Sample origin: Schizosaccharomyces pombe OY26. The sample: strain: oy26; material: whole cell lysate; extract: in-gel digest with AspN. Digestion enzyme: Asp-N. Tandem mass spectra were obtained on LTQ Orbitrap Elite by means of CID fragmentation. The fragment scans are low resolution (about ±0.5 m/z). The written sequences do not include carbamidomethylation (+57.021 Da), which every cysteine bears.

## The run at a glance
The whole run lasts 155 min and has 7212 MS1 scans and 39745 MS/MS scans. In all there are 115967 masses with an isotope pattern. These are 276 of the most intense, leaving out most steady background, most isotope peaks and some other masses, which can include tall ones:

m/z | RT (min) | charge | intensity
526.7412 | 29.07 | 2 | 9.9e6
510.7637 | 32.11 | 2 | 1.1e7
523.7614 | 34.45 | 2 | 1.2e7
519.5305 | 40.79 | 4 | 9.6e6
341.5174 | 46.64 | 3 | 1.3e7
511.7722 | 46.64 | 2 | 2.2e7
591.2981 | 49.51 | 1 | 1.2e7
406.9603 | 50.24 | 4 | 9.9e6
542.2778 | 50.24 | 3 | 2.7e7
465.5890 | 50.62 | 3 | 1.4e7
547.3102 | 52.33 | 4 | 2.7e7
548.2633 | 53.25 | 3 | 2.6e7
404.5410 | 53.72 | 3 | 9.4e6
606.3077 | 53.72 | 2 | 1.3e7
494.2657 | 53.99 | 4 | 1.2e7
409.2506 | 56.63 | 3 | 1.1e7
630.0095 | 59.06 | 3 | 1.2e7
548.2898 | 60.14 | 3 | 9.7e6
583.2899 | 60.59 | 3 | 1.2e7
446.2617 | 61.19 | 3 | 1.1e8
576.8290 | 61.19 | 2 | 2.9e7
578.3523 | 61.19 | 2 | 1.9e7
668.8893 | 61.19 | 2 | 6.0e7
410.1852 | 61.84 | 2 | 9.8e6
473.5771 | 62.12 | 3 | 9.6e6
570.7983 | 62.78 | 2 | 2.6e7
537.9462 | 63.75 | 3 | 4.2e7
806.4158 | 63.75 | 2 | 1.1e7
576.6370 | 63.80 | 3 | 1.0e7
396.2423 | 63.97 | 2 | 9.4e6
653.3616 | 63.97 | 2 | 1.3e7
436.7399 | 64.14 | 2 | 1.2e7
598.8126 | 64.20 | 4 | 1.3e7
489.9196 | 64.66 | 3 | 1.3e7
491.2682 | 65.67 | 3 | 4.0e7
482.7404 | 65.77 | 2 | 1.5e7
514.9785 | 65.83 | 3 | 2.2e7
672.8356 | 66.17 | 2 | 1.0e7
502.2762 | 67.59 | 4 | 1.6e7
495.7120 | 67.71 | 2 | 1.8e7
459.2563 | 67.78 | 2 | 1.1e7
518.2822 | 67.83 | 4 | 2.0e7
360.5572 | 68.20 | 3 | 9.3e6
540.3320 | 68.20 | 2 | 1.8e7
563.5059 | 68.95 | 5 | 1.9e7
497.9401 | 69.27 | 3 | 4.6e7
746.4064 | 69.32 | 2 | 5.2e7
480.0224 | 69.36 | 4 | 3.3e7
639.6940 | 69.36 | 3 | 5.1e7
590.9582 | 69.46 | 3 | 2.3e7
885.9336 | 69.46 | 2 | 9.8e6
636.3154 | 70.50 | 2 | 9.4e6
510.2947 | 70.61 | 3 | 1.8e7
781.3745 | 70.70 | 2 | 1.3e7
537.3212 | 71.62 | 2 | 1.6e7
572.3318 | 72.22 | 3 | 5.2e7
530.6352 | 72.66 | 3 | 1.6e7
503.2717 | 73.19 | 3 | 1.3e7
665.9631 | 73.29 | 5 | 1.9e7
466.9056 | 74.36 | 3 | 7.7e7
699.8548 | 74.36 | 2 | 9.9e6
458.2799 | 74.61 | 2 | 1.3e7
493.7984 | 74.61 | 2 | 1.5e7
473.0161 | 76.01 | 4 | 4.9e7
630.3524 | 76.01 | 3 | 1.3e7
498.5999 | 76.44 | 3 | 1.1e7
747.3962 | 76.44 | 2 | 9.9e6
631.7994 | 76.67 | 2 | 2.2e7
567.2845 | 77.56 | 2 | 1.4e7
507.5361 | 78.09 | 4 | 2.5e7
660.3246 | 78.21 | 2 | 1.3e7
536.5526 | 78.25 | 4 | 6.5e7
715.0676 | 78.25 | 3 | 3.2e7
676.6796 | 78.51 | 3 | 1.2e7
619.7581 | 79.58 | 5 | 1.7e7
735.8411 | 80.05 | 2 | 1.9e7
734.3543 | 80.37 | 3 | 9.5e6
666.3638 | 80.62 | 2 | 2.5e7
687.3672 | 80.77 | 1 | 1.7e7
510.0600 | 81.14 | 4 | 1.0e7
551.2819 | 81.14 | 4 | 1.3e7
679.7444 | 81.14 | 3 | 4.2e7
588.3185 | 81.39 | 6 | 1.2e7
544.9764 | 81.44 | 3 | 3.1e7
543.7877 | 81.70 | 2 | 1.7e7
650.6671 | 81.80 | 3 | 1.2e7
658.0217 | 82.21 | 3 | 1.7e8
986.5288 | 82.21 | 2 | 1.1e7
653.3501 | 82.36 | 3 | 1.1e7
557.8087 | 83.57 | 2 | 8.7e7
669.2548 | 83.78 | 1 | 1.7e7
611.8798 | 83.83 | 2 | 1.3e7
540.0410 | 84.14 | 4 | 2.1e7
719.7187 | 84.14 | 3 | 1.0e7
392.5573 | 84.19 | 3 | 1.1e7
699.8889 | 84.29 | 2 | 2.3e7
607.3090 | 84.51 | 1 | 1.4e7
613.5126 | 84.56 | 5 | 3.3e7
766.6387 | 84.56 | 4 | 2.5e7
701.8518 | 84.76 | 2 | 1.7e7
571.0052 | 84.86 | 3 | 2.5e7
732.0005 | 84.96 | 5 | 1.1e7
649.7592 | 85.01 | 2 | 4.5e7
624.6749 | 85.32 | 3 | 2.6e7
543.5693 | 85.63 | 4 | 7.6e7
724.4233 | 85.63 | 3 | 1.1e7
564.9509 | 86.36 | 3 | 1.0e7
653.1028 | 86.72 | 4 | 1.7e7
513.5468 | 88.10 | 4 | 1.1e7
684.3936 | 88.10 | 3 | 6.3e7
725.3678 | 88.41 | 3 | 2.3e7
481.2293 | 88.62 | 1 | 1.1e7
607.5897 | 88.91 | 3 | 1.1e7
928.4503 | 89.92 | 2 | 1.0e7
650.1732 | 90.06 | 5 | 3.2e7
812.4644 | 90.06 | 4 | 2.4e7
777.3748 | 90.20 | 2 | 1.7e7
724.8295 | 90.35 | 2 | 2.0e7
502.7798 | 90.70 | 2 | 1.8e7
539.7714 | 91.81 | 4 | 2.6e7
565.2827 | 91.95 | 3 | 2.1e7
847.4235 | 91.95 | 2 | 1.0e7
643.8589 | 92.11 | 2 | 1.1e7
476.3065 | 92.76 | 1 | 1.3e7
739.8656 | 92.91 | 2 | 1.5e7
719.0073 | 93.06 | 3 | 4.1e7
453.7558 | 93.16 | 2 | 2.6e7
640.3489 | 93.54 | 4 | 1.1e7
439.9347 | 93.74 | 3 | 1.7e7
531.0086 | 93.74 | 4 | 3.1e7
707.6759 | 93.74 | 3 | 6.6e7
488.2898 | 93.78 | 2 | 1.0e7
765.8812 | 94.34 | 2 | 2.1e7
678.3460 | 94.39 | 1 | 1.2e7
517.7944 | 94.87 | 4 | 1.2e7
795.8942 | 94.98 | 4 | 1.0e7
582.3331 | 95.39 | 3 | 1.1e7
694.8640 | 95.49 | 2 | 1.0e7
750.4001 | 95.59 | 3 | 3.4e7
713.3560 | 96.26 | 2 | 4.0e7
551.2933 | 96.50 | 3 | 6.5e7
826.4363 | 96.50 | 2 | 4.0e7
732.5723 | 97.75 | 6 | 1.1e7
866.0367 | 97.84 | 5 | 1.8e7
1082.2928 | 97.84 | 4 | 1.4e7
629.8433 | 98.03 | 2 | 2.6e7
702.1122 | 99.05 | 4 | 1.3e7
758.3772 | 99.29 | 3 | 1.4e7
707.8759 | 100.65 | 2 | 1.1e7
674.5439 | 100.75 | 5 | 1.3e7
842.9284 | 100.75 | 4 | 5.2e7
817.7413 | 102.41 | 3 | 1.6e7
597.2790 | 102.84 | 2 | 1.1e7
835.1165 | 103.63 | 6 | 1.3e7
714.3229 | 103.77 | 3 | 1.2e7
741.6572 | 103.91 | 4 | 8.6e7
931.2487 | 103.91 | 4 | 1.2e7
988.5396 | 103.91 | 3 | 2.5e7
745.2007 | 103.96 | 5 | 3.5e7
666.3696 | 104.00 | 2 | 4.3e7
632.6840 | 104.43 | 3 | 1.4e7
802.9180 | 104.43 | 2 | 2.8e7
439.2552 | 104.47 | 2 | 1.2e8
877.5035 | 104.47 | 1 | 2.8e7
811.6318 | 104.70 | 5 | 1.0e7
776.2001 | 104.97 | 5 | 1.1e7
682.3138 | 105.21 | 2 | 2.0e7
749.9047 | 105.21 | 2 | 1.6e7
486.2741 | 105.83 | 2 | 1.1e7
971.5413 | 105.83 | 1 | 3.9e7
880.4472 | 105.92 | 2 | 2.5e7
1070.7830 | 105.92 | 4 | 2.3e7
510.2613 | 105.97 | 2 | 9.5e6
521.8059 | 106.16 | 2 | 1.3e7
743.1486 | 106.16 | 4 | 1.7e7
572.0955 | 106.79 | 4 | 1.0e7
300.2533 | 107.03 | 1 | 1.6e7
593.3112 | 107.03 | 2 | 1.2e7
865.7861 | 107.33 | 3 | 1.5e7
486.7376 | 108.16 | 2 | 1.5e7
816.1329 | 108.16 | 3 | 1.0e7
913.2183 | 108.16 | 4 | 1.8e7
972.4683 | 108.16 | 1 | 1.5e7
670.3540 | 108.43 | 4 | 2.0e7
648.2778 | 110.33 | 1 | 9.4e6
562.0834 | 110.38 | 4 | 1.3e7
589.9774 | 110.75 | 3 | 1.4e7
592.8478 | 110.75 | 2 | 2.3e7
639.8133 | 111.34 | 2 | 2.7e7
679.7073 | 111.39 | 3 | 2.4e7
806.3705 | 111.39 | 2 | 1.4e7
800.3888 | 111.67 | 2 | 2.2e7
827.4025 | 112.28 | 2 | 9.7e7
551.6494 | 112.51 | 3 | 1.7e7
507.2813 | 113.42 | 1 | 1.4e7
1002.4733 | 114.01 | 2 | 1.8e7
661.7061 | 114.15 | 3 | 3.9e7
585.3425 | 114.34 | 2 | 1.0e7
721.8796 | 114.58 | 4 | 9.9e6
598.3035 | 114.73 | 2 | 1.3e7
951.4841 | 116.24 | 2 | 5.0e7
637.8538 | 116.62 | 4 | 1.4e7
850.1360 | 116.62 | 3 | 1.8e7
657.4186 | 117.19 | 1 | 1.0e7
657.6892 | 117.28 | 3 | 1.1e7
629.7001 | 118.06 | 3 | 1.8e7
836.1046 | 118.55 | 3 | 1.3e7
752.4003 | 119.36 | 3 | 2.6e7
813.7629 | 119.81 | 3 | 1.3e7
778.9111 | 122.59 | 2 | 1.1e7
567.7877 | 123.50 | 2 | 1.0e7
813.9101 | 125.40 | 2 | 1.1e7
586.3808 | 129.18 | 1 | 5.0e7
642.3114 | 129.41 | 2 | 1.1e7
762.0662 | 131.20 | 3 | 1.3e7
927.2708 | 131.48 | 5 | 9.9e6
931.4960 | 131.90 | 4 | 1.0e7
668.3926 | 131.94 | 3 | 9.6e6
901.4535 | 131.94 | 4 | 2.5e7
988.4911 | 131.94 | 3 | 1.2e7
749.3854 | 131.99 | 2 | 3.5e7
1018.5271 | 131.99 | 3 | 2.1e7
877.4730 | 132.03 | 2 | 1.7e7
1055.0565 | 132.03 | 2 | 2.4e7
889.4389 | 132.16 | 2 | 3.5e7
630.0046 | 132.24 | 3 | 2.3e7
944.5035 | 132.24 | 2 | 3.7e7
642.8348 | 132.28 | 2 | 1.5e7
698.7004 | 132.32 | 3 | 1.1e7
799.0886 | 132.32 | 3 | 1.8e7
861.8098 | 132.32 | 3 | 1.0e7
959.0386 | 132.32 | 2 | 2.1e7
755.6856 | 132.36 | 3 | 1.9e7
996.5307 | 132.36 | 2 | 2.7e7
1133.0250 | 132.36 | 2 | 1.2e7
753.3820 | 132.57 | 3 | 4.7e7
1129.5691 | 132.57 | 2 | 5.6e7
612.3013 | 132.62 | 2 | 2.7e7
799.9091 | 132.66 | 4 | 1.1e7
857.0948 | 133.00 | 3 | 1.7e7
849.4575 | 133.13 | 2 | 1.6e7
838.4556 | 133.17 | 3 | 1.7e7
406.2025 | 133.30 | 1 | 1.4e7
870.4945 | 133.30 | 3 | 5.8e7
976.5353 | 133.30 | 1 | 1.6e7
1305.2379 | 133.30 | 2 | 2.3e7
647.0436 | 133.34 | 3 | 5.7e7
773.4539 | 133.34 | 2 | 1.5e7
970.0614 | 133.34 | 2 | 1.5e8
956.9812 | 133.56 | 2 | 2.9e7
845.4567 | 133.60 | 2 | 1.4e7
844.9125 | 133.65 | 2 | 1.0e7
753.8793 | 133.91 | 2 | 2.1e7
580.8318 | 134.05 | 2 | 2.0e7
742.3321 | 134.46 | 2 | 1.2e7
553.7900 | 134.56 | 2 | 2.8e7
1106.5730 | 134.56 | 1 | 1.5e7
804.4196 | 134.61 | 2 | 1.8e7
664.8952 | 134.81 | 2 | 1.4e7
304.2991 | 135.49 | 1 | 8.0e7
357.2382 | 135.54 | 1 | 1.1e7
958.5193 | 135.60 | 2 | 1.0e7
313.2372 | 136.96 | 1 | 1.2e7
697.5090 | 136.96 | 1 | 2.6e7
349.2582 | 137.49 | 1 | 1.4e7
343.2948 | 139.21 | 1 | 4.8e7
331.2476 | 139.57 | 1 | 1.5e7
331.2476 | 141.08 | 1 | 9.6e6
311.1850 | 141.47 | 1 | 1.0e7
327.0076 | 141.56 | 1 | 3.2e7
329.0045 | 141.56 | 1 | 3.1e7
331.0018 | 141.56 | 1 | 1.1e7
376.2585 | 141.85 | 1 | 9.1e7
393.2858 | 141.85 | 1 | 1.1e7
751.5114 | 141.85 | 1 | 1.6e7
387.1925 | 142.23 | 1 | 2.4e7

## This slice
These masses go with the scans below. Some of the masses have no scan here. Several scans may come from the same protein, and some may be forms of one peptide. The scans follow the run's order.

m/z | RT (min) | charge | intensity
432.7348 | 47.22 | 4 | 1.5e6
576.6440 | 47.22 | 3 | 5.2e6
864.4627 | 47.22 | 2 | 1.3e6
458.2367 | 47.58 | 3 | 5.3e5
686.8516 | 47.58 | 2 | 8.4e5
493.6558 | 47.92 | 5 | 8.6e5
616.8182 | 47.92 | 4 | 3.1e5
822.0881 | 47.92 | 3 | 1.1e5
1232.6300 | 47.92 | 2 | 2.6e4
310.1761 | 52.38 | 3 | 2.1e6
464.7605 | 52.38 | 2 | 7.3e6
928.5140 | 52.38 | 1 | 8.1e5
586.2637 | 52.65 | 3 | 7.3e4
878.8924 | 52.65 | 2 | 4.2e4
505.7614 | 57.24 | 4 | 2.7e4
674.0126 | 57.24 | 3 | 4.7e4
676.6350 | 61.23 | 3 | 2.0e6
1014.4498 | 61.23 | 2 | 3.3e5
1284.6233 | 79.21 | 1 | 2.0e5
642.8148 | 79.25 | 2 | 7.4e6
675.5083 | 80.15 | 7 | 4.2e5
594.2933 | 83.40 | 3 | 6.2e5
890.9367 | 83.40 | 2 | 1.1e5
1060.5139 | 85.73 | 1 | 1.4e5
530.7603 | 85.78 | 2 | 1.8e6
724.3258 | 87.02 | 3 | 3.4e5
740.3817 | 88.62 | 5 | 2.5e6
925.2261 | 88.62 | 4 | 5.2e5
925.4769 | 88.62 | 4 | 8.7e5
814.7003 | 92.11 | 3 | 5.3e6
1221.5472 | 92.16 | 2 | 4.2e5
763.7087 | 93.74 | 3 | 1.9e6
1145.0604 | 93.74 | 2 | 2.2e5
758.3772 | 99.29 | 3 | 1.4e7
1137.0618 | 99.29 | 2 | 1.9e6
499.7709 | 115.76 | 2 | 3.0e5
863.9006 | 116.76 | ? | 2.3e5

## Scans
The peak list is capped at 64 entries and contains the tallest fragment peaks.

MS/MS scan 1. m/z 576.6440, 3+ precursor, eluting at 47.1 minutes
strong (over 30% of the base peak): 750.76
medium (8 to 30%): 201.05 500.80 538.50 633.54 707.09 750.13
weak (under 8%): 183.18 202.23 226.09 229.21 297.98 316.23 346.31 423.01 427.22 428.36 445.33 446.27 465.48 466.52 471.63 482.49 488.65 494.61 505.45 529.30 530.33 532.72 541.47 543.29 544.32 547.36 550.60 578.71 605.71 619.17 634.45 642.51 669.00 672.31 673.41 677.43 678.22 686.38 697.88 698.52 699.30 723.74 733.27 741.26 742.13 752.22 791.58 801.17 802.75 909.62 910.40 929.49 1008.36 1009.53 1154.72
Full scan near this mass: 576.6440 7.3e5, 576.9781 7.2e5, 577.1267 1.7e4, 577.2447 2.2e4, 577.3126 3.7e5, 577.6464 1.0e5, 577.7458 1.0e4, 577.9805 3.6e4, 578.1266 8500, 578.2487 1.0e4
Best hit: DLSEEPKKENIAQVK
Probability correct: 99%
From: Fructose-bisphosphate aldolase (fba1, P36580)
Ions assigned:
- 201.05: a2+
- 465.48: y8++
- 500.80: y13+++
- 538.50: y14+++
- 633.54: b11-H2O++ or y11-H2O++
- 672.31: y6+
- 673.41: y6+ M+1
- 697.88: y12-H2O++
- 707.09: y12++
- 750.76: y13++
- 929.49: y8+

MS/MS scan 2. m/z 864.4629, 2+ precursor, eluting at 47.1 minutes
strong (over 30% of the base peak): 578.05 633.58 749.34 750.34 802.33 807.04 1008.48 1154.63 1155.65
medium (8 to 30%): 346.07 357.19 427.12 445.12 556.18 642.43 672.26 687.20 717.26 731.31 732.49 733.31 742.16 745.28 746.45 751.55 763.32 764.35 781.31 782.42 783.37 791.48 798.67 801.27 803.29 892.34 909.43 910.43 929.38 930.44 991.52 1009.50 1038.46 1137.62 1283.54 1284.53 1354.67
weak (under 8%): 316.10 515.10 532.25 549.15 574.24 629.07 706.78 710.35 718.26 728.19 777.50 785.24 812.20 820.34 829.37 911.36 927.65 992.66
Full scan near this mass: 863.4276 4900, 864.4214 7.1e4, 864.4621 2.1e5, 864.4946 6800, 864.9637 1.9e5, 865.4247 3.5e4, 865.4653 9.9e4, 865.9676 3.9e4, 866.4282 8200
The same neutral mass as scan 1, in a different charge state and at about the same time. Recurring here: that scan's y6+, y8+ and y12++.
Best hit: DLSEEPKKENIAQVK
Probability correct: 99%
From: Fructose-bisphosphate aldolase (fba1, P36580)
Ions assigned:
- 316.10: b3+
- 427.12: y4-H2O+ or b4-H2O+
- 445.12: y4+ or b4+
- 556.18: b5-H2O+
- 574.24: b5+
- 578.05: y10++
- 642.43: y11++ or b11++
- 672.26: y6+
- 706.78: y12++
- 781.31: b7-H2O+
- 791.48: b14++
- 801.27: y7+
- 807.04: y14++
- 929.38: y8+
- 930.44: y8+ M+1
- 1038.46: b9-H2O+
- 1154.63: y10+
- 1155.65: y10+ M+1
- 1283.54: b11+ or y11+
- 1354.67: b12+

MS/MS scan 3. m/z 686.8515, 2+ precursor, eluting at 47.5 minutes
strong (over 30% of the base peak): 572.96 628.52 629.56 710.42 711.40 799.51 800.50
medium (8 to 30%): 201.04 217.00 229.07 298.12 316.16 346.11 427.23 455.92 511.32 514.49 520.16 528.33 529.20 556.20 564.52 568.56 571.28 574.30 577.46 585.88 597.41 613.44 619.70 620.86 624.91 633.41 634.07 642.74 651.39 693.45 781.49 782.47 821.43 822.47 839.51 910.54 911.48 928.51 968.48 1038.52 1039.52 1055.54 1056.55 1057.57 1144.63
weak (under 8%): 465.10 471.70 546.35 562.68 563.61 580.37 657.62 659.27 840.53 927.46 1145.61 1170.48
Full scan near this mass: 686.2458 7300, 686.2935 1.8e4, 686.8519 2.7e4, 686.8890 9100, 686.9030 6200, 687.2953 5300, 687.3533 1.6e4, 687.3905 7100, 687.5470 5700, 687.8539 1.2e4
Best hit: DLSEEPKKENIA
Probability correct: 99%
From: Fructose-bisphosphate aldolase (fba1, P36580)
Ions assigned:
- 229.07: b2+
- 298.12: b3-H2O+
- 316.16: b3+
- 427.23: b4-H2O+
- 465.10: y8++
- 546.35: a5+
- 556.20: b5-H2O+
- 572.96: y10++
- 574.30: b5+ or y5+
- 781.49: y7-H2O+ or b7-H2O+
- 782.47: y7-NH3+ or b7-NH3+
- 799.51: y7+
- 800.50: y7+ M+1
- 910.54: y8-H2O+ or b8-NH3+
- 927.46: b8+
- 928.51: y8+
- 1038.52: b9-H2O+
- 1057.57: y9+
- 1144.63: y10+
- 1145.61: y10+ M+1
- 1170.48: b10+

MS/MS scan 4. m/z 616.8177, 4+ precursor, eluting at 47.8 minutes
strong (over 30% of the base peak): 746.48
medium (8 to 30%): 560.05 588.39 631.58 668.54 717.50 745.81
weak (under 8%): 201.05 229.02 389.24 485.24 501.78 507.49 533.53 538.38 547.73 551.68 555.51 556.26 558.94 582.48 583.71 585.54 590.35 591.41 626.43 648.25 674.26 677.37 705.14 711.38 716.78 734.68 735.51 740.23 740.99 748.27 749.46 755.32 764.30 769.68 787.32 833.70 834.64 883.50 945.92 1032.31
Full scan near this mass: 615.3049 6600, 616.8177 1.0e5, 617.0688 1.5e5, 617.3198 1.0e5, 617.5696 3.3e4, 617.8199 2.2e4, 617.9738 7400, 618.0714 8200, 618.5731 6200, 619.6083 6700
Best hit: DLSEEPKKENIAQVKEYCKR
Probability correct: 99%
From: Fructose-bisphosphate aldolase (fba1, P36580)
Ions assigned:
- 201.05: a2+
- 591.41: y9++
- 626.43: y4+
- 674.26: y16+++
- 705.14: y11++
- 717.50: y17+++
- 746.48: y18+++
- 755.32: y5+
- 764.30: b19+++
- 769.68: y12++
- 833.70: y13++

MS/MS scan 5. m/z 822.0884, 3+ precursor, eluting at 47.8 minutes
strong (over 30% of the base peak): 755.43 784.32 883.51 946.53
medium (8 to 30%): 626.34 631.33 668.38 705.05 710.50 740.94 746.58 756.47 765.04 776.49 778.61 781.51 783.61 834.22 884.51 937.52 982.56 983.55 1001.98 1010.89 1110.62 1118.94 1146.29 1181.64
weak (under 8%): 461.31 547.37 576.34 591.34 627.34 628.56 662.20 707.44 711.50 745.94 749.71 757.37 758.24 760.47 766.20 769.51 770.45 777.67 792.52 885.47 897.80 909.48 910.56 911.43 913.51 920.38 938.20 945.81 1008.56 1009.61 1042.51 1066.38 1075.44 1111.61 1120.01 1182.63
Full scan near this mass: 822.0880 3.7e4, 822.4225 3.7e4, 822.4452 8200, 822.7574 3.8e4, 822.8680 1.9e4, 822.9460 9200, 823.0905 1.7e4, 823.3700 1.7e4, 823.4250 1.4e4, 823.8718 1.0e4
Same neutral mass as scan 4, in a different charge state and at about the same time. Shared peaks include scan 4's y4+, y5+, y9++, y11++ and y12++.
Best hit: DLSEEPKKENIAQVKEYCKR
Probability correct: 99%
From: Fructose-bisphosphate aldolase (fba1, P36580)
Ions assigned:
- 591.34: y9++
- 626.34: y4+
- 627.34: y4+ M+1
- 631.33: y15+++
- 705.05: y11++
- 755.43: y5+
- 756.47: y5+ M+1
- 769.51: y12++
- 883.51: y6+
- 884.51: y6+ M+1
- 909.48: b8-H2O+
- 982.56: y7+
- 983.55: y7+ M+1
- 1010.89: y16++
- 1110.62: y8+
- 1111.61: y8+ M+1
- 1118.94: y18++
- 1181.64: y9+
- 1182.63: y9+ M+1

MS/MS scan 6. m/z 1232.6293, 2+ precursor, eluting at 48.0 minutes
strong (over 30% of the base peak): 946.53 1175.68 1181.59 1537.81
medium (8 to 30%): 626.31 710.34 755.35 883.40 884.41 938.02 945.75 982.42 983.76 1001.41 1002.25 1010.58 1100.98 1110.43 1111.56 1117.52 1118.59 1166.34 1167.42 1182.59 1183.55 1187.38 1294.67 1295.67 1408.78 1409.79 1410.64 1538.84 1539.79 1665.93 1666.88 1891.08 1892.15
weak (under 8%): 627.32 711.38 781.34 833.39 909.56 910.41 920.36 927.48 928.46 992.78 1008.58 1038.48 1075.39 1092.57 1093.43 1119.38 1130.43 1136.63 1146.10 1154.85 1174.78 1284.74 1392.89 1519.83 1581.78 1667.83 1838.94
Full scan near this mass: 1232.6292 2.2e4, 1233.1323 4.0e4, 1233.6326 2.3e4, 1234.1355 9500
Same neutral mass as scan 5, in a different charge state and at about the same time. Shared peaks include scan 5's y4+, y5+, y6+, y7+, y8+, y9+ and y16++.
Best hit: DLSEEPKKENIAQVKEYCKR
Probability correct: 99%
From: Fructose-bisphosphate aldolase (fba1, P36580)
Ions assigned:
- 626.31: y4+
- 627.32: y4+ M+1
- 755.35: y5+
- 781.34: b7-H2O+
- 833.39: y13++
- 883.40: y6+
- 884.41: y6+ M+1
- 909.56: b8-H2O+
- 910.41: b8-NH3+
- 927.48: b8+
- 982.42: y7+
- 1010.58: y16++
- 1038.48: b9-H2O+
- 1092.57: y8-H2O+
- 1110.43: y8+
- 1111.56: y8+ M+1
- 1166.34: y19-H2O++
- 1181.59: y9+
- 1182.59: y9+ M+1
- 1294.67: y10+
- 1295.67: y10+ M+1
- 1408.78: y11+
- 1409.79: y11+ M+1
- 1519.83: y12-H2O+
- 1537.81: y12+
- 1538.84: y12+ M+1
- 1581.78: b14+
- 1665.93: y13+
- 1666.88: y13+ M+1
- 1838.94: b16+
- 1891.08: y15+
- 1892.15: y15+ M+1

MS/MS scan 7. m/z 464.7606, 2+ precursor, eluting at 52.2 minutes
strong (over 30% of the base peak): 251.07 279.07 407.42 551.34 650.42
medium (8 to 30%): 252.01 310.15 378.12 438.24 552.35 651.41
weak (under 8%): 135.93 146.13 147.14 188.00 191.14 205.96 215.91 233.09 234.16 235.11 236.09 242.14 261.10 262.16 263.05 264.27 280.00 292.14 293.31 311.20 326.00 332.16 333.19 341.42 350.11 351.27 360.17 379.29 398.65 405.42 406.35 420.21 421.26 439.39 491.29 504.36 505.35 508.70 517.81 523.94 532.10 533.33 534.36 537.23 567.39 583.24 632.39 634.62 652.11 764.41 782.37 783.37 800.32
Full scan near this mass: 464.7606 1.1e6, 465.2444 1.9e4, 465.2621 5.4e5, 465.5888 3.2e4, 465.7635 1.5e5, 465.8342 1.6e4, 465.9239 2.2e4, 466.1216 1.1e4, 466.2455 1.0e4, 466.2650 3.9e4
Best hit: DYVLKYK
Probability correct: 99%
From: Fructose-bisphosphate aldolase (fba1, P36580)
Ions assigned:
- 135.93: imm Y
- 147.14: y1+
- 251.07: a2+
- 279.07: b2+
- 292.14: y2-H2O+
- 310.15: y2+
- 350.11: a3+
- 378.12: b3+
- 379.29: b3+ M+1
- 407.42: y6++
- 420.21: y3-H2O+
- 438.24: y3+
- 439.39: y3+ M+1
- 533.33: y4-H2O+
- 551.34: y4+
- 552.35: y4+ M+1
- 632.39: y5-H2O+
- 650.42: y5+
- 651.41: y5+ M+1
- 782.37: b6+
- 783.37: b6+ M+1

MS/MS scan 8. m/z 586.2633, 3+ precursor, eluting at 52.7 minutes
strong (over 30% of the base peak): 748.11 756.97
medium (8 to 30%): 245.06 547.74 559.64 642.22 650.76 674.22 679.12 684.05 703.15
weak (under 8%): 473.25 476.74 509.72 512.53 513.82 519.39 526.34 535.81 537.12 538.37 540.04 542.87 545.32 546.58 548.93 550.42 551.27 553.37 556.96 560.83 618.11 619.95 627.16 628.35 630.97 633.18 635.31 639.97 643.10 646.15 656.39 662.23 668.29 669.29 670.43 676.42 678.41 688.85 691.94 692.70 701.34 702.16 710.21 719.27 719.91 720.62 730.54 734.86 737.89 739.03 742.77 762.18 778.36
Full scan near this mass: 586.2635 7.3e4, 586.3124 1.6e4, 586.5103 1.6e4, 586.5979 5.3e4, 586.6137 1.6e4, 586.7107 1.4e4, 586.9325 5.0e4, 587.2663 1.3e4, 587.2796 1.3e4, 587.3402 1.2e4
Best hit: DNSHVSHTELYTQPE
Probability correct: 98%
From: Fructose-bisphosphate aldolase (fba1, P36580)
Ions assigned:
- 245.06: y2+
- 553.37: b5+
- 559.64: y9++
- 642.22: b11++
- 684.05: b12-H2O++
- 748.11: b13-H2O++
- 756.97: b13++

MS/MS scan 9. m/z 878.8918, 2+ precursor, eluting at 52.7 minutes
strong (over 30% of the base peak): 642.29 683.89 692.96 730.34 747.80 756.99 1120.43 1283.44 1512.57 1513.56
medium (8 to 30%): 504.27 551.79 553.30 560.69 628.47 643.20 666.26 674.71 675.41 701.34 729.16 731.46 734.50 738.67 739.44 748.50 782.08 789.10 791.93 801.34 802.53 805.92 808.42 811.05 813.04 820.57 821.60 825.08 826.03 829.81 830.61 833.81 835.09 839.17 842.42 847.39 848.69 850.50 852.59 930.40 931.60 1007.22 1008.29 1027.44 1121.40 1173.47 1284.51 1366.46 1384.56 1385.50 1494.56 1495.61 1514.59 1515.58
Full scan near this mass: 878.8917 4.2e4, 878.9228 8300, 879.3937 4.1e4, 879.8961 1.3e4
The same neutral mass as scan 8, at another charge and at about the same time. Recurring here: scan 8's b5+, b11++ and b13++.
Best hit: DNSHVSHTELYTQPE
Probability correct: 99%
From: Fructose-bisphosphate aldolase (fba1, P36580)
Ions assigned:
- 553.30: b5+
- 642.29: b11++
- 692.96: b12++
- 756.99: b13++
- 1007.22: b9+
- 1008.29: b9+ M+1
- 1120.43: b10+
- 1121.40: b10+ M+1
- 1283.44: b11+
- 1284.51: b11+ M+1
- 1366.46: b12-H2O+
- 1384.56: b12+
- 1385.50: b12+ M+1
- 1494.56: b13-H2O+
- 1495.61: b13-H2O+ M+1
- 1512.57: b13+
- 1513.56: b13+ M+1

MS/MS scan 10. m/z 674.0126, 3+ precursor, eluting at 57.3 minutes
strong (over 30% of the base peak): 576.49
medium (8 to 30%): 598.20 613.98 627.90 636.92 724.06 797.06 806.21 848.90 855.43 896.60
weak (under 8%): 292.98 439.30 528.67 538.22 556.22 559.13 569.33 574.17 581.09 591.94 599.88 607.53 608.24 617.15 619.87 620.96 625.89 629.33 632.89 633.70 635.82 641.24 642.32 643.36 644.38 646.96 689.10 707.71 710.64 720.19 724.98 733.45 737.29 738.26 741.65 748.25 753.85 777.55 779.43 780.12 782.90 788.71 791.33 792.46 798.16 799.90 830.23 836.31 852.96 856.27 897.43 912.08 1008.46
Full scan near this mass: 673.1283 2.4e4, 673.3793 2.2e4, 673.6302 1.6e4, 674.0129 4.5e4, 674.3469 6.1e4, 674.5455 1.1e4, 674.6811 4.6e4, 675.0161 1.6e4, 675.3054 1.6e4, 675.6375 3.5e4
Against scan 2, the neutral mass is about 292.10 Da heavier. The peaks in common include scan 2's b5+. Shifted by that mass, divided by the ion's charge: that scan's y10++ to 724.06 (y12++ here), y12++ to 852.96 (y14++ here).
Best hit: DLSEEPKKENIAQVKEY
Probability correct: 99%
From: Fructose-bisphosphate aldolase (fba1, P36580)
Ions assigned:
- 439.30: y3+
- 574.17: b5+
- 576.49: b10-H2O++
- 598.20: y15+++
- 613.98: b16+++
- 724.06: y12++
- 737.29: y6+
- 852.96: y14++
- 855.43: b15++
- 896.60: y15++

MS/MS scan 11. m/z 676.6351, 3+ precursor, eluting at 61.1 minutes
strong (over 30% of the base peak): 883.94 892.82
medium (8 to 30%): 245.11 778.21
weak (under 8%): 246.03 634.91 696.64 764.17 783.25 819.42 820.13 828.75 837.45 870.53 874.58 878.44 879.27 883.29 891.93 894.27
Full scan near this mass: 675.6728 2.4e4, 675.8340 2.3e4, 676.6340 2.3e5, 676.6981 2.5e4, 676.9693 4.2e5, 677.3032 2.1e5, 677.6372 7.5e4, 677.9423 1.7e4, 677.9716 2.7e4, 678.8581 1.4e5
Compared with scan 9, this peptide measures about 271.11 Da heavier. Shifted by that mass, divided by the ion's charge: scan 9's b11++ to 778.21 (b14++ here), b12++ to 828.75 (b15++ here), b13++ to 892.82 (b16++ here).
Best hit: DGVDNSHVSHTELYTQPE
Probability correct: 90%
From: Fructose-bisphosphate aldolase (fba1, P36580)
Ions assigned:
- 245.11: y2+
- 696.64: b13++
- 778.21: b14++
- 819.42: b15-H2O++
- 828.75: b15++
- 892.82: b16++

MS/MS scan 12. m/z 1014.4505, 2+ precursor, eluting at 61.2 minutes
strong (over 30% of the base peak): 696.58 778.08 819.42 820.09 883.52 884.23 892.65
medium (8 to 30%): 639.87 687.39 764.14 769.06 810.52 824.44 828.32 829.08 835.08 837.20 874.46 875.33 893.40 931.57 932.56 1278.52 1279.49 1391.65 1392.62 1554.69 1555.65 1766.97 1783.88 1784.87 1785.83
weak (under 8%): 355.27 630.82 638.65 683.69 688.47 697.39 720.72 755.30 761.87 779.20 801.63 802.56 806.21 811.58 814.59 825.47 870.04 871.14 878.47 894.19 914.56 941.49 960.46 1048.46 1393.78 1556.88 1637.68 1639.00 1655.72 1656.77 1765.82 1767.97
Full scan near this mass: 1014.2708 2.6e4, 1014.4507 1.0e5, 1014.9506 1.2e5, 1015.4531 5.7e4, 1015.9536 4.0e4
The same neutral mass as scan 11, in a different charge state and at about the same time. Shared peaks include that scan's b13++, b14++ and b16++.
Best hit: DGVDNSHVSHTELYTQPE
Probability correct: 99%
From: Fructose-bisphosphate aldolase (fba1, P36580)
Ions assigned:
- 355.27: y3-H2O+
- 639.87: b12++
- 696.58: b13++
- 778.08: b14++
- 806.21: b8-H2O+
- 819.42: b15-H2O++
- 824.44: b8+
- 825.47: b8+ M+1
- 870.04: y15-H2O++
- 883.52: b16-H2O++ or a9+
- 892.65: b16++
- 1048.46: b10+
- 1278.52: b12+
- 1279.49: b12+ M+1
- 1391.65: b13+
- 1392.62: b13+ M+1
- 1554.69: b14+
- 1555.65: b14+ M+1
- 1637.68: b15-H2O+
- 1655.72: b15+
- 1765.82: b16-H2O+
- 1766.97: b16-NH3+
- 1767.97: b16-NH3+ M+1
- 1783.88: b16+
- 1784.87: b16+ M+1

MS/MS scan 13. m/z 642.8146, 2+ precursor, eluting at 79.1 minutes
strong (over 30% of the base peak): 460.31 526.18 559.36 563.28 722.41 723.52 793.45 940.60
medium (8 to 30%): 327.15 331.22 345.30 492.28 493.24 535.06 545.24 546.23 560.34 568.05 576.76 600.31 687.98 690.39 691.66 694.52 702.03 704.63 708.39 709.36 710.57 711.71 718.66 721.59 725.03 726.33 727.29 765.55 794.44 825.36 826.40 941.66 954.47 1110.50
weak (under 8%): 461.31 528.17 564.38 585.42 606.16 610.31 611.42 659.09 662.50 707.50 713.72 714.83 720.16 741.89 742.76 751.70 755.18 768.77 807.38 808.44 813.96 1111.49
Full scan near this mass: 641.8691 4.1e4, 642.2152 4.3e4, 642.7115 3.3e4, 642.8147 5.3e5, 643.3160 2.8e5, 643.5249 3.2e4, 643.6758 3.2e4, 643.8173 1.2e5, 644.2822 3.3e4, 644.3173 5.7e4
Best hit: DTQFAYVEGVR
Probability correct: 99%
From: Fructose-bisphosphate aldolase (fba1, P36580)
Ions assigned:
- 327.15: b3-H2O+
- 331.22: y3+
- 345.30: b3+
- 460.31: y4+
- 461.31: y4+ M+1
- 492.28: b4+
- 493.24: b4+ M+1
- 535.06: y9++
- 545.24: b5-H2O+
- 546.23: b5-NH3+
- 559.36: y5+
- 560.34: y5+ M+1
- 563.28: b5+
- 564.38: b5+ M+1
- 585.42: y10++
- 708.39: b6-H2O+
- 722.41: y6+
- 723.52: y6+ M+1
- 726.33: b6+
- 727.29: b6+ M+1
- 793.45: y7+
- 794.44: y7+ M+1
- 807.38: b7-H2O+
- 825.36: b7+
- 826.40: b7+ M+1
- 940.60: y8+
- 941.66: y8+ M+1
- 954.47: b8+
- 1110.50: b10+
- 1111.49: b10+ M+1

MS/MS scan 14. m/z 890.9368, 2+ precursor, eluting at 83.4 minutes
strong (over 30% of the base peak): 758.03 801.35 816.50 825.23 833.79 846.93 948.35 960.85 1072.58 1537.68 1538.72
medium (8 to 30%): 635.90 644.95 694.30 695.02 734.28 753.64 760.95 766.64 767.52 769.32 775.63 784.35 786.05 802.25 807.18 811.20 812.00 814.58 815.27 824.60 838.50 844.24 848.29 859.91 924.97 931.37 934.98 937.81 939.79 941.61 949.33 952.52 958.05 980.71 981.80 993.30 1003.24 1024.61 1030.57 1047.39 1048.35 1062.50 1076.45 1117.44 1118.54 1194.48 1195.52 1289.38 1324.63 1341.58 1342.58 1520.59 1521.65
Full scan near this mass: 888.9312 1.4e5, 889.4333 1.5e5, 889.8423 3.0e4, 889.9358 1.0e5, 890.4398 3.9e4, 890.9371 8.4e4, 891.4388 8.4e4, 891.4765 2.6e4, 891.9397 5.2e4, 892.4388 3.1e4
Best hit: DKPVFFVFHGGSGSSVN
Probability correct: 99%
From: Fructose-bisphosphate aldolase (fba1, P36580)
Ions assigned:
- 734.28: b6+
- 769.32: y15++
- 801.35: y9+
- 802.25: y9+ M+1
- 833.79: y16++
- 931.37: y10-NH3+
- 948.35: y10+
- 949.33: y10+ M+1
- 952.52: a8+
- 1047.39: y11+
- 1048.35: y11+ M+1
- 1117.44: b9+
- 1118.54: b9+ M+1
- 1194.48: y12+
- 1195.52: y12+ M+1
- 1341.58: y13+
- 1342.58: y13+ M+1
- 1521.65: a15+
- 1537.68: y15+

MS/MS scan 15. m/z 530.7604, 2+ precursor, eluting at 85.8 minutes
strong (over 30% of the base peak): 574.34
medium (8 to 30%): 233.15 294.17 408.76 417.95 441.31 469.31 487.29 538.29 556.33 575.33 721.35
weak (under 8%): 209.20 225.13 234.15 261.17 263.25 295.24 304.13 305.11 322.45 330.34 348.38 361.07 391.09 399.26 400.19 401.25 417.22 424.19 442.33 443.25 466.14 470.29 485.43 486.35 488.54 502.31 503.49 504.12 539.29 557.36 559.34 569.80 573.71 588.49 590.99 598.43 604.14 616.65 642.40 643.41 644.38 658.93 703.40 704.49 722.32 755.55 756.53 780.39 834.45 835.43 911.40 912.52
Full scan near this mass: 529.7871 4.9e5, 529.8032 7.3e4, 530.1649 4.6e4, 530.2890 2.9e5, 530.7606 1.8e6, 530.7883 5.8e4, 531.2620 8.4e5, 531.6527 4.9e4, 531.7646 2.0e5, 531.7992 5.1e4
Best hit: EPLFSSHML
Probability correct: 99%
From: Fructose-bisphosphate aldolase (fba1, P36580)
Ions assigned:
- 400.19: y3+
- 401.25: y3+ M+1
- 408.76: y7-H2O++
- 417.95: y7++
- 469.31: b4-H2O+
- 470.29: b4-H2O+ M+1
- 487.29: y4+ or b4+
- 556.33: b5-H2O+ or y5-H2O+
- 574.34: y5+
- 575.33: y5+ M+1
- 703.40: y6-H2O+
- 704.49: y6-H2O+ M+1
- 721.35: y6+
- 722.32: y6+ M+1
- 780.39: b7-H2O+
- 834.45: y7+
- 835.43: y7+ M+1
- 911.40: b8-H2O+
- 912.52: b8-H2O+ M+1

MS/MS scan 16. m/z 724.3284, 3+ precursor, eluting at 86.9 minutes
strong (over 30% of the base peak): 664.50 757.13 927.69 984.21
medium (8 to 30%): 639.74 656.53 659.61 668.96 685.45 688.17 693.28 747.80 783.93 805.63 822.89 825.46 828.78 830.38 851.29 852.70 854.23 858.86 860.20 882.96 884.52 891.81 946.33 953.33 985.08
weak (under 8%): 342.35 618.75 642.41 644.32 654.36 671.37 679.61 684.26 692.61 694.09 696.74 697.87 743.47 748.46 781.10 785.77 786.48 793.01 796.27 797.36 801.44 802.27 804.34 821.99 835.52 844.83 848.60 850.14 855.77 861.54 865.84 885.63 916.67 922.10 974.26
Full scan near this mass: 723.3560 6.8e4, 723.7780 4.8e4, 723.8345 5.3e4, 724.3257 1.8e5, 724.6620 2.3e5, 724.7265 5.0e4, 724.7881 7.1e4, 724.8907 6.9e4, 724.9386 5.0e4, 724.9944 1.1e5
Best hit: DNSHVSHTELYTQPEDIW
Probability correct: 90%
From: Fructose-bisphosphate aldolase (fba1, P36580)
Ions assigned:
- 656.53: b17+++
- 693.28: b12++
- 747.80: b13-H2O++
- 757.13: b13++
- 805.63: b14++
- 927.69: b16++
- 984.21: b17++

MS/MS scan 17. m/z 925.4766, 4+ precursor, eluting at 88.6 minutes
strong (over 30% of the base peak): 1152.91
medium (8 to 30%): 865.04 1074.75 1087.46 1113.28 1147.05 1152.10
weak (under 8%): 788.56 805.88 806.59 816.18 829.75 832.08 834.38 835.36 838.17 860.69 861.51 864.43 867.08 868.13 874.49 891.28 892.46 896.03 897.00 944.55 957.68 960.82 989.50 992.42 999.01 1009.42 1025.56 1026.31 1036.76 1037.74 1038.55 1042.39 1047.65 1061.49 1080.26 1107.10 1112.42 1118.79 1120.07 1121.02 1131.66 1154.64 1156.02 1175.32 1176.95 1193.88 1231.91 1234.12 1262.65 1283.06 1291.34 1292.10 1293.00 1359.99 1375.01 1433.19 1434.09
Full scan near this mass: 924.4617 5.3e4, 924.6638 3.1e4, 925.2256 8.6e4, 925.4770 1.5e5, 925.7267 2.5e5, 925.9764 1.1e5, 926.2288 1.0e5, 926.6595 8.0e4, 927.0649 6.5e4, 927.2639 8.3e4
Best hit: DKPVFFVFHGGSGSSVNEFRTGIKCGVVKVNIDT via the M+1 peak
Probability correct: 90%
From: Fructose-bisphosphate aldolase (fba1, P36580)
Ions assigned:
- 1025.56: y18++
- 1074.75: y19++
- 1087.46: y10-NH3+
- 1118.79: y20++
- 1291.34: y25++

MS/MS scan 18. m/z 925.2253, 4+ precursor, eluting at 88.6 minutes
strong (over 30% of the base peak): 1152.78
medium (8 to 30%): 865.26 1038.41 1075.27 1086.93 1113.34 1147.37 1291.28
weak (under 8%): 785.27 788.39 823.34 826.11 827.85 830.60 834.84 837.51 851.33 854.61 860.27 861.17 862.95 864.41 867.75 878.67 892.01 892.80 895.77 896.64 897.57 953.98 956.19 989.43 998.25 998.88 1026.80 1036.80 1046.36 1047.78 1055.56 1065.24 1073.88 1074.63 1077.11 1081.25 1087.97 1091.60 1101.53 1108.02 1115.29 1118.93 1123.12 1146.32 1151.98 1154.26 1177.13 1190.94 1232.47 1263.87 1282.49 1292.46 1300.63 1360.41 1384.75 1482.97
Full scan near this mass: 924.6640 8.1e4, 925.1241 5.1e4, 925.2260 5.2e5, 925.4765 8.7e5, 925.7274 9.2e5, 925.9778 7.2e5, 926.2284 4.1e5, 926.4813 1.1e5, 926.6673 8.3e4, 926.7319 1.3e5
Best hit: DKPVFFVFHGGSGSSVNEFRTGIKCGVVKVNIDT
Probability correct: 90%
From: Fructose-bisphosphate aldolase (fba1, P36580)
Ions assigned:
- 1075.27: y19++
- 1086.93: y30+++
- 1291.28: y25++

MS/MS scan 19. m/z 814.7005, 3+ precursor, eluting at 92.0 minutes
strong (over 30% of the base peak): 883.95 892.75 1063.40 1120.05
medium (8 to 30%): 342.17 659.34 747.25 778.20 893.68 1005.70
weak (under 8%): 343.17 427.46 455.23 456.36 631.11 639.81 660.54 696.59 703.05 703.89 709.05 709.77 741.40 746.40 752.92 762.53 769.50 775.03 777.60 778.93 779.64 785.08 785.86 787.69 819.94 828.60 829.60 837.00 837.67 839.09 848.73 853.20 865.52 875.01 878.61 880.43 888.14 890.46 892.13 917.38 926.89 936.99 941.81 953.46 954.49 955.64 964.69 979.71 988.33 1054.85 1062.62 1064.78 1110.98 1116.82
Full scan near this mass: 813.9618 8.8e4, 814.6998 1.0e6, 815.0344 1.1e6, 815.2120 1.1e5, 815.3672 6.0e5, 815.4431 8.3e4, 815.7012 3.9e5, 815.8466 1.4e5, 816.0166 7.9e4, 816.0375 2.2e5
Against scan 16, this peptide measures about 271.12 Da heavier. Shifted by that mass, divided by the ion's charge: scan 16's b12++ to 828.60 (b15++ here), b13++ to 892.75 (b16++ here), b16++ to 1063.40 (b19++ here).
Best hit: DGVDNSHVSHTELYTQPEDIW
Probability correct: 90%
From: Fructose-bisphosphate aldolase (fba1, P36580)
Ions assigned:
- 659.34: y5+
- 696.59: b13++
- 778.20: b14++
- 828.60: b15++
- 892.75: b16++
- 1005.70: b18++
- 1063.40: b19++

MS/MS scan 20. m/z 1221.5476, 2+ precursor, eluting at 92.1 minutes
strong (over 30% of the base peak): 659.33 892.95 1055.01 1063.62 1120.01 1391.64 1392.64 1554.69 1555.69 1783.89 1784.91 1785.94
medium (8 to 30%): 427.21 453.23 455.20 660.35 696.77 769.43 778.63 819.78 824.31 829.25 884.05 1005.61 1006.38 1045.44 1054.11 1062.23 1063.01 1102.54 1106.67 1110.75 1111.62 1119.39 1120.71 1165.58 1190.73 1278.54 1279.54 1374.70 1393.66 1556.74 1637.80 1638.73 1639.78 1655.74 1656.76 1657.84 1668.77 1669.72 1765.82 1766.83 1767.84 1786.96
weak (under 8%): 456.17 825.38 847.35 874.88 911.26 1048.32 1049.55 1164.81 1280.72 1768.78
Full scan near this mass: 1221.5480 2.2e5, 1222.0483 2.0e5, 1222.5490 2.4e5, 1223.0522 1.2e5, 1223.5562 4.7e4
The same neutral mass as scan 19, in a different charge state and at about the same time. Shared peaks include that scan's b18++, b19++ and y5+.
Best hit: DGVDNSHVSHTELYTQPEDIW
Probability correct: 99%
From: Fructose-bisphosphate aldolase (fba1, P36580)
Ions assigned:
- 659.33: y5+
- 660.35: y5+ M+1
- 824.31: b8+
- 825.38: b8+ M+1
- 911.26: b9+
- 1005.61: b18++
- 1048.32: b10+
- 1063.01: b19++
- 1278.54: b12+
- 1279.54: b12+ M+1
- 1374.70: b13-NH3+
- 1391.64: b13+
- 1392.64: b13+ M+1
- 1554.69: b14+
- 1555.69: b14+ M+1
- 1637.80: b15-H2O+
- 1638.73: b15-NH3+
- 1639.78: b15-NH3+ M+1
- 1655.74: b15+
- 1656.76: b15+ M+1
- 1765.82: b16-H2O+
- 1766.83: b16-NH3+
- 1767.84: b16-NH3+ M+1
- 1783.89: b16+

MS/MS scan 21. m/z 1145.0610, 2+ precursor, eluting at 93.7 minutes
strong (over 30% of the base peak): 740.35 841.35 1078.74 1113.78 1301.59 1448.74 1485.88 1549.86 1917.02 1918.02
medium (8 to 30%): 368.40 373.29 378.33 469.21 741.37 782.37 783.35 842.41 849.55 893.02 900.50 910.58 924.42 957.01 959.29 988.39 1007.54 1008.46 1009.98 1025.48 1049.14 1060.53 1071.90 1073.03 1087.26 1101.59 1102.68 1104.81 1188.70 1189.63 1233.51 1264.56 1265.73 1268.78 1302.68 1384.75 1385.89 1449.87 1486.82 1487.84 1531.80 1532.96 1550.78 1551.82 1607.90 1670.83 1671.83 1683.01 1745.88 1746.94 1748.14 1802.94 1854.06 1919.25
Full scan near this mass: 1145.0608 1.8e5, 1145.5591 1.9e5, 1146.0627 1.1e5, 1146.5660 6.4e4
Against scan 7, this peptide measures about 1360.60 Da heavier. Shared peaks include scan 7's b3+ and b6+. Shifted by that mass: that scan's y2+ to 1670.83 (y15+ here).
Best hit: DYVLKYKDYLM(ox)TPVGNPEGA
Probability correct: 99%
From: Fructose-bisphosphate aldolase (fba1, P36580)
Ions assigned:
- 373.29: y4+
- 378.33: b3+
- 469.21: y5-H2O+
- 740.35: y8+
- 741.37: y8+ M+1
- 782.37: b6+
- 783.35: b6+ M+1
- 841.35: y9+
- 842.41: y9+ M+1
- 910.58: b7+
- 988.39: y10+
- 1007.54: b8-H2O+
- 1025.48: b8+
- 1078.74: y19-H2O++
- 1101.59: y11+
- 1102.68: y11+ M+1
- 1188.70: b9+
- 1189.63: b9+ M+1
- 1264.56: y12+
- 1265.73: y12+ M+1
- 1301.59: b10+
- 1302.68: b10+ M+1
- 1448.74: b11+
- 1449.87: b11+ M+1
- 1531.80: b12-H2O+
- 1532.96: b12-H2O+ M+1
- 1549.86: b12+
- 1550.78: b12+ M+1
- 1670.83: y15+
- 1671.83: y15+ M+1
- 1745.88: b14+
- 1802.94: b15+
- 1917.02: b16+
- 1918.02: b16+ M+1

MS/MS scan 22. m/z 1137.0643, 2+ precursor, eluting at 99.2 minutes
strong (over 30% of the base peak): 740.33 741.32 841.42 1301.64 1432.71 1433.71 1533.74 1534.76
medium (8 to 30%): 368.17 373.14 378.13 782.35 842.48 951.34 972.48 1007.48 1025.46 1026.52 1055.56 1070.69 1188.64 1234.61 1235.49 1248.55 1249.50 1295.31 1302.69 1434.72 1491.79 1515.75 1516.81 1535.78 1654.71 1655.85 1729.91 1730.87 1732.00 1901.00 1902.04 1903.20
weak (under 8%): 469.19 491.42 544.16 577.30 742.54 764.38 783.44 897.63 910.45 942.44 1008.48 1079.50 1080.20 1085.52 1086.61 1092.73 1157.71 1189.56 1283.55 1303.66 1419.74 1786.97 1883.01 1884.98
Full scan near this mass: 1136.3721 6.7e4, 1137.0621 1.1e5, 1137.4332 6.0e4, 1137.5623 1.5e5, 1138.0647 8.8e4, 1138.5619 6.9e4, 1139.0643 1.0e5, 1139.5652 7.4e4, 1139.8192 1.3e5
Relative to scan 21, the neutral mass is about 15.99 Da lighter. The peaks in common include that scan's b6+, b7+, b8+, b9+, b10+, y4+, y8+ and y9+. Shifted by that mass: that scan's b11+ to 1432.71, b12+ to 1533.74, b14+ to 1729.91, b15+ to 1786.97, b16+ to 1901.00.
Best hit: DYVLKYKDYLMTPVGNPEGA
Probability correct: 99%
From: Fructose-bisphosphate aldolase (fba1, P36580)
Ions assigned:
- 373.14: y4+
- 378.13: b3+
- 469.19: y5-H2O+
- 491.42: b4+
- 544.16: y6+
- 740.33: y8+
- 741.32: y8+ M+1
- 764.38: b6-H2O+
- 782.35: b6+
- 783.44: b6+ M+1
- 841.42: y9+
- 842.48: y9+ M+1
- 910.45: b7+
- 972.48: y10+
- 1007.48: b8-H2O+
- 1025.46: b8+
- 1026.52: b8+ M+1
- 1070.69: y19-H2O++
- 1079.50: y19++
- 1085.52: y11+
- 1092.73: b19++
- 1188.64: b9+
- 1189.56: b9+ M+1
- 1248.55: y12+
- 1249.50: y12+ M+1
- 1283.55: b10-H2O+
- 1301.64: b10+
- 1302.69: b10+ M+1
- 1432.71: b11+
- 1433.71: b11+ M+1
- 1491.79: y14+
- 1515.75: b12-H2O+
- 1516.81: b12-NH3+
- 1533.74: b12+
- 1534.76: b12+ M+1
- 1654.71: y15+
- 1655.85: y15+ M+1
- 1729.91: b14+
- 1730.87: b14+ M+1
- 1786.97: b15+
- 1883.01: b16-H2O+
- 1901.00: b16+
- 1902.04: b16+ M+1

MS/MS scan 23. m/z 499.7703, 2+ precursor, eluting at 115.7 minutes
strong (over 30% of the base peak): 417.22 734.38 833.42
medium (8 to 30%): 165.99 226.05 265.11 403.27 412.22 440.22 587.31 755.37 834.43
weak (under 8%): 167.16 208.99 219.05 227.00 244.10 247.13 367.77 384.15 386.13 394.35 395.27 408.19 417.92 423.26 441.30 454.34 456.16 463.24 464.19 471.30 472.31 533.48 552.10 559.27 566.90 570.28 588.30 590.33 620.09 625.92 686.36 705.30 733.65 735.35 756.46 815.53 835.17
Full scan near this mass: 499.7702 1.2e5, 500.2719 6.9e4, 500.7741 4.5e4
Compared with scan 14, the neutral mass is about 782.33 Da lighter. The peaks in common include scan 14's b6+. Moved by the same mass: scan 14's y10+ to 165.99 (y1+ here), y11+ to 265.11 (y2+ here), y12+ to 412.22 (y3+ here), y15+ to 755.37 (y6+ here).
Best hit: DKPVFFVF
Probability correct: 99%
From: Fructose-bisphosphate aldolase (fba1, P36580)
Ions assigned:
- 165.99: y1+
- 226.05: b2-H2O+
- 244.10: b2+
- 247.13: y2-H2O+
- 265.11: y2+
- 367.77: b6++
- 412.22: y3+
- 417.22: b7++
- 423.26: b4-NH3+
- 440.22: b4+
- 441.30: b4+ M+1
- 587.31: b5+
- 588.30: b5+ M+1
- 734.38: b6+
- 735.35: b6+ M+1
- 755.37: y6+
- 756.46: y6+ M+1
- 833.42: b7+
- 834.43: b7+ M+1

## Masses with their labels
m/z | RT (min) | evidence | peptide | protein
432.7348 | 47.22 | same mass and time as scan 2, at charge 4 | DLSEEPKKENIAQVK | fba1
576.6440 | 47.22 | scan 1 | DLSEEPKKENIAQVK | fba1
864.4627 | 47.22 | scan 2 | DLSEEPKKENIAQVK | fba1
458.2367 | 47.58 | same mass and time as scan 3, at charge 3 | DLSEEPKKENIA | fba1
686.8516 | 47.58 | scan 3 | DLSEEPKKENIA | fba1
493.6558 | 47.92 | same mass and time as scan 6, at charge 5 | DLSEEPKKENIAQVKEYCKR | fba1
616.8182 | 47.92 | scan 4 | DLSEEPKKENIAQVKEYCKR | fba1
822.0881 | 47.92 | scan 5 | DLSEEPKKENIAQVKEYCKR | fba1
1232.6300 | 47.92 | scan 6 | DLSEEPKKENIAQVKEYCKR | fba1
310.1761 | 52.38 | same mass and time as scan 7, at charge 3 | DYVLKYK | fba1
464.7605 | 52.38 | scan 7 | DYVLKYK | fba1
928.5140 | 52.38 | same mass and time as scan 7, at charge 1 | DYVLKYK | fba1
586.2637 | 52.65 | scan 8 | DNSHVSHTELYTQPE | fba1
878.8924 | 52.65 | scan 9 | DNSHVSHTELYTQPE | fba1
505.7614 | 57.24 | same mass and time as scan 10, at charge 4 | DLSEEPKKENIAQVKEY | fba1
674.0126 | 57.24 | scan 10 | DLSEEPKKENIAQVKEY | fba1
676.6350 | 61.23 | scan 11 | DGVDNSHVSHTELYTQPE | fba1
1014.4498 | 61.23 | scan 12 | DGVDNSHVSHTELYTQPE | fba1
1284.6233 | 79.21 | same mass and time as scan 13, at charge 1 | DTQFAYVEGVR | fba1
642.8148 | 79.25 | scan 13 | DTQFAYVEGVR | fba1
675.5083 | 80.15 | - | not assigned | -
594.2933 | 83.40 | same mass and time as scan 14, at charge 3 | DKPVFFVFHGGSGSSVN | fba1
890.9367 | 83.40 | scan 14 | DKPVFFVFHGGSGSSVN | fba1
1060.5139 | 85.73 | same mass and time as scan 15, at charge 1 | EPLFSSHML | fba1
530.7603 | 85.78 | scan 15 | EPLFSSHML | fba1
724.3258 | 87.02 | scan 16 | DNSHVSHTELYTQPEDIW | fba1
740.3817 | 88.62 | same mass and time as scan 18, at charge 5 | DKPVFFVFHGGSGSSVNEFRTGIKCGVVKVNIDT | fba1
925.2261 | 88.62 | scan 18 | DKPVFFVFHGGSGSSVNEFRTGIKCGVVKVNIDT | fba1
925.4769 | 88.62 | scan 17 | DKPVFFVFHGGSGSSVNEFRTGIKCGVVKVNIDT via the M+1 peak | fba1
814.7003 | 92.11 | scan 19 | DGVDNSHVSHTELYTQPEDIW | fba1
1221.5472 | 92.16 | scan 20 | DGVDNSHVSHTELYTQPEDIW | fba1
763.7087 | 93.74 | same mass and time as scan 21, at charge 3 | DYVLKYKDYLM(ox)TPVGNPEGA | fba1
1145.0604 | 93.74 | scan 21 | DYVLKYKDYLM(ox)TPVGNPEGA | fba1
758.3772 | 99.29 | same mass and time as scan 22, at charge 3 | DYVLKYKDYLMTPVGNPEGA | fba1
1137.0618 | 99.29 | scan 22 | DYVLKYKDYLMTPVGNPEGA | fba1
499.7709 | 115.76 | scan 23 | DKPVFFVF | fba1
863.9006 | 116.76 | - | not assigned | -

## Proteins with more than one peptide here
- Scans 1, 2, 3, 4, 5, 6, 7, 8, 9, 10, 11, 12, 13, 14, 15, 16, 17, 18, 19, 20, 21, 22 and 23: 15 peptides of Fructose-bisphosphate aldolase (fba1, P36580). These scans cover residues 134-162, 182-202 and 256-320 of its 358 residues.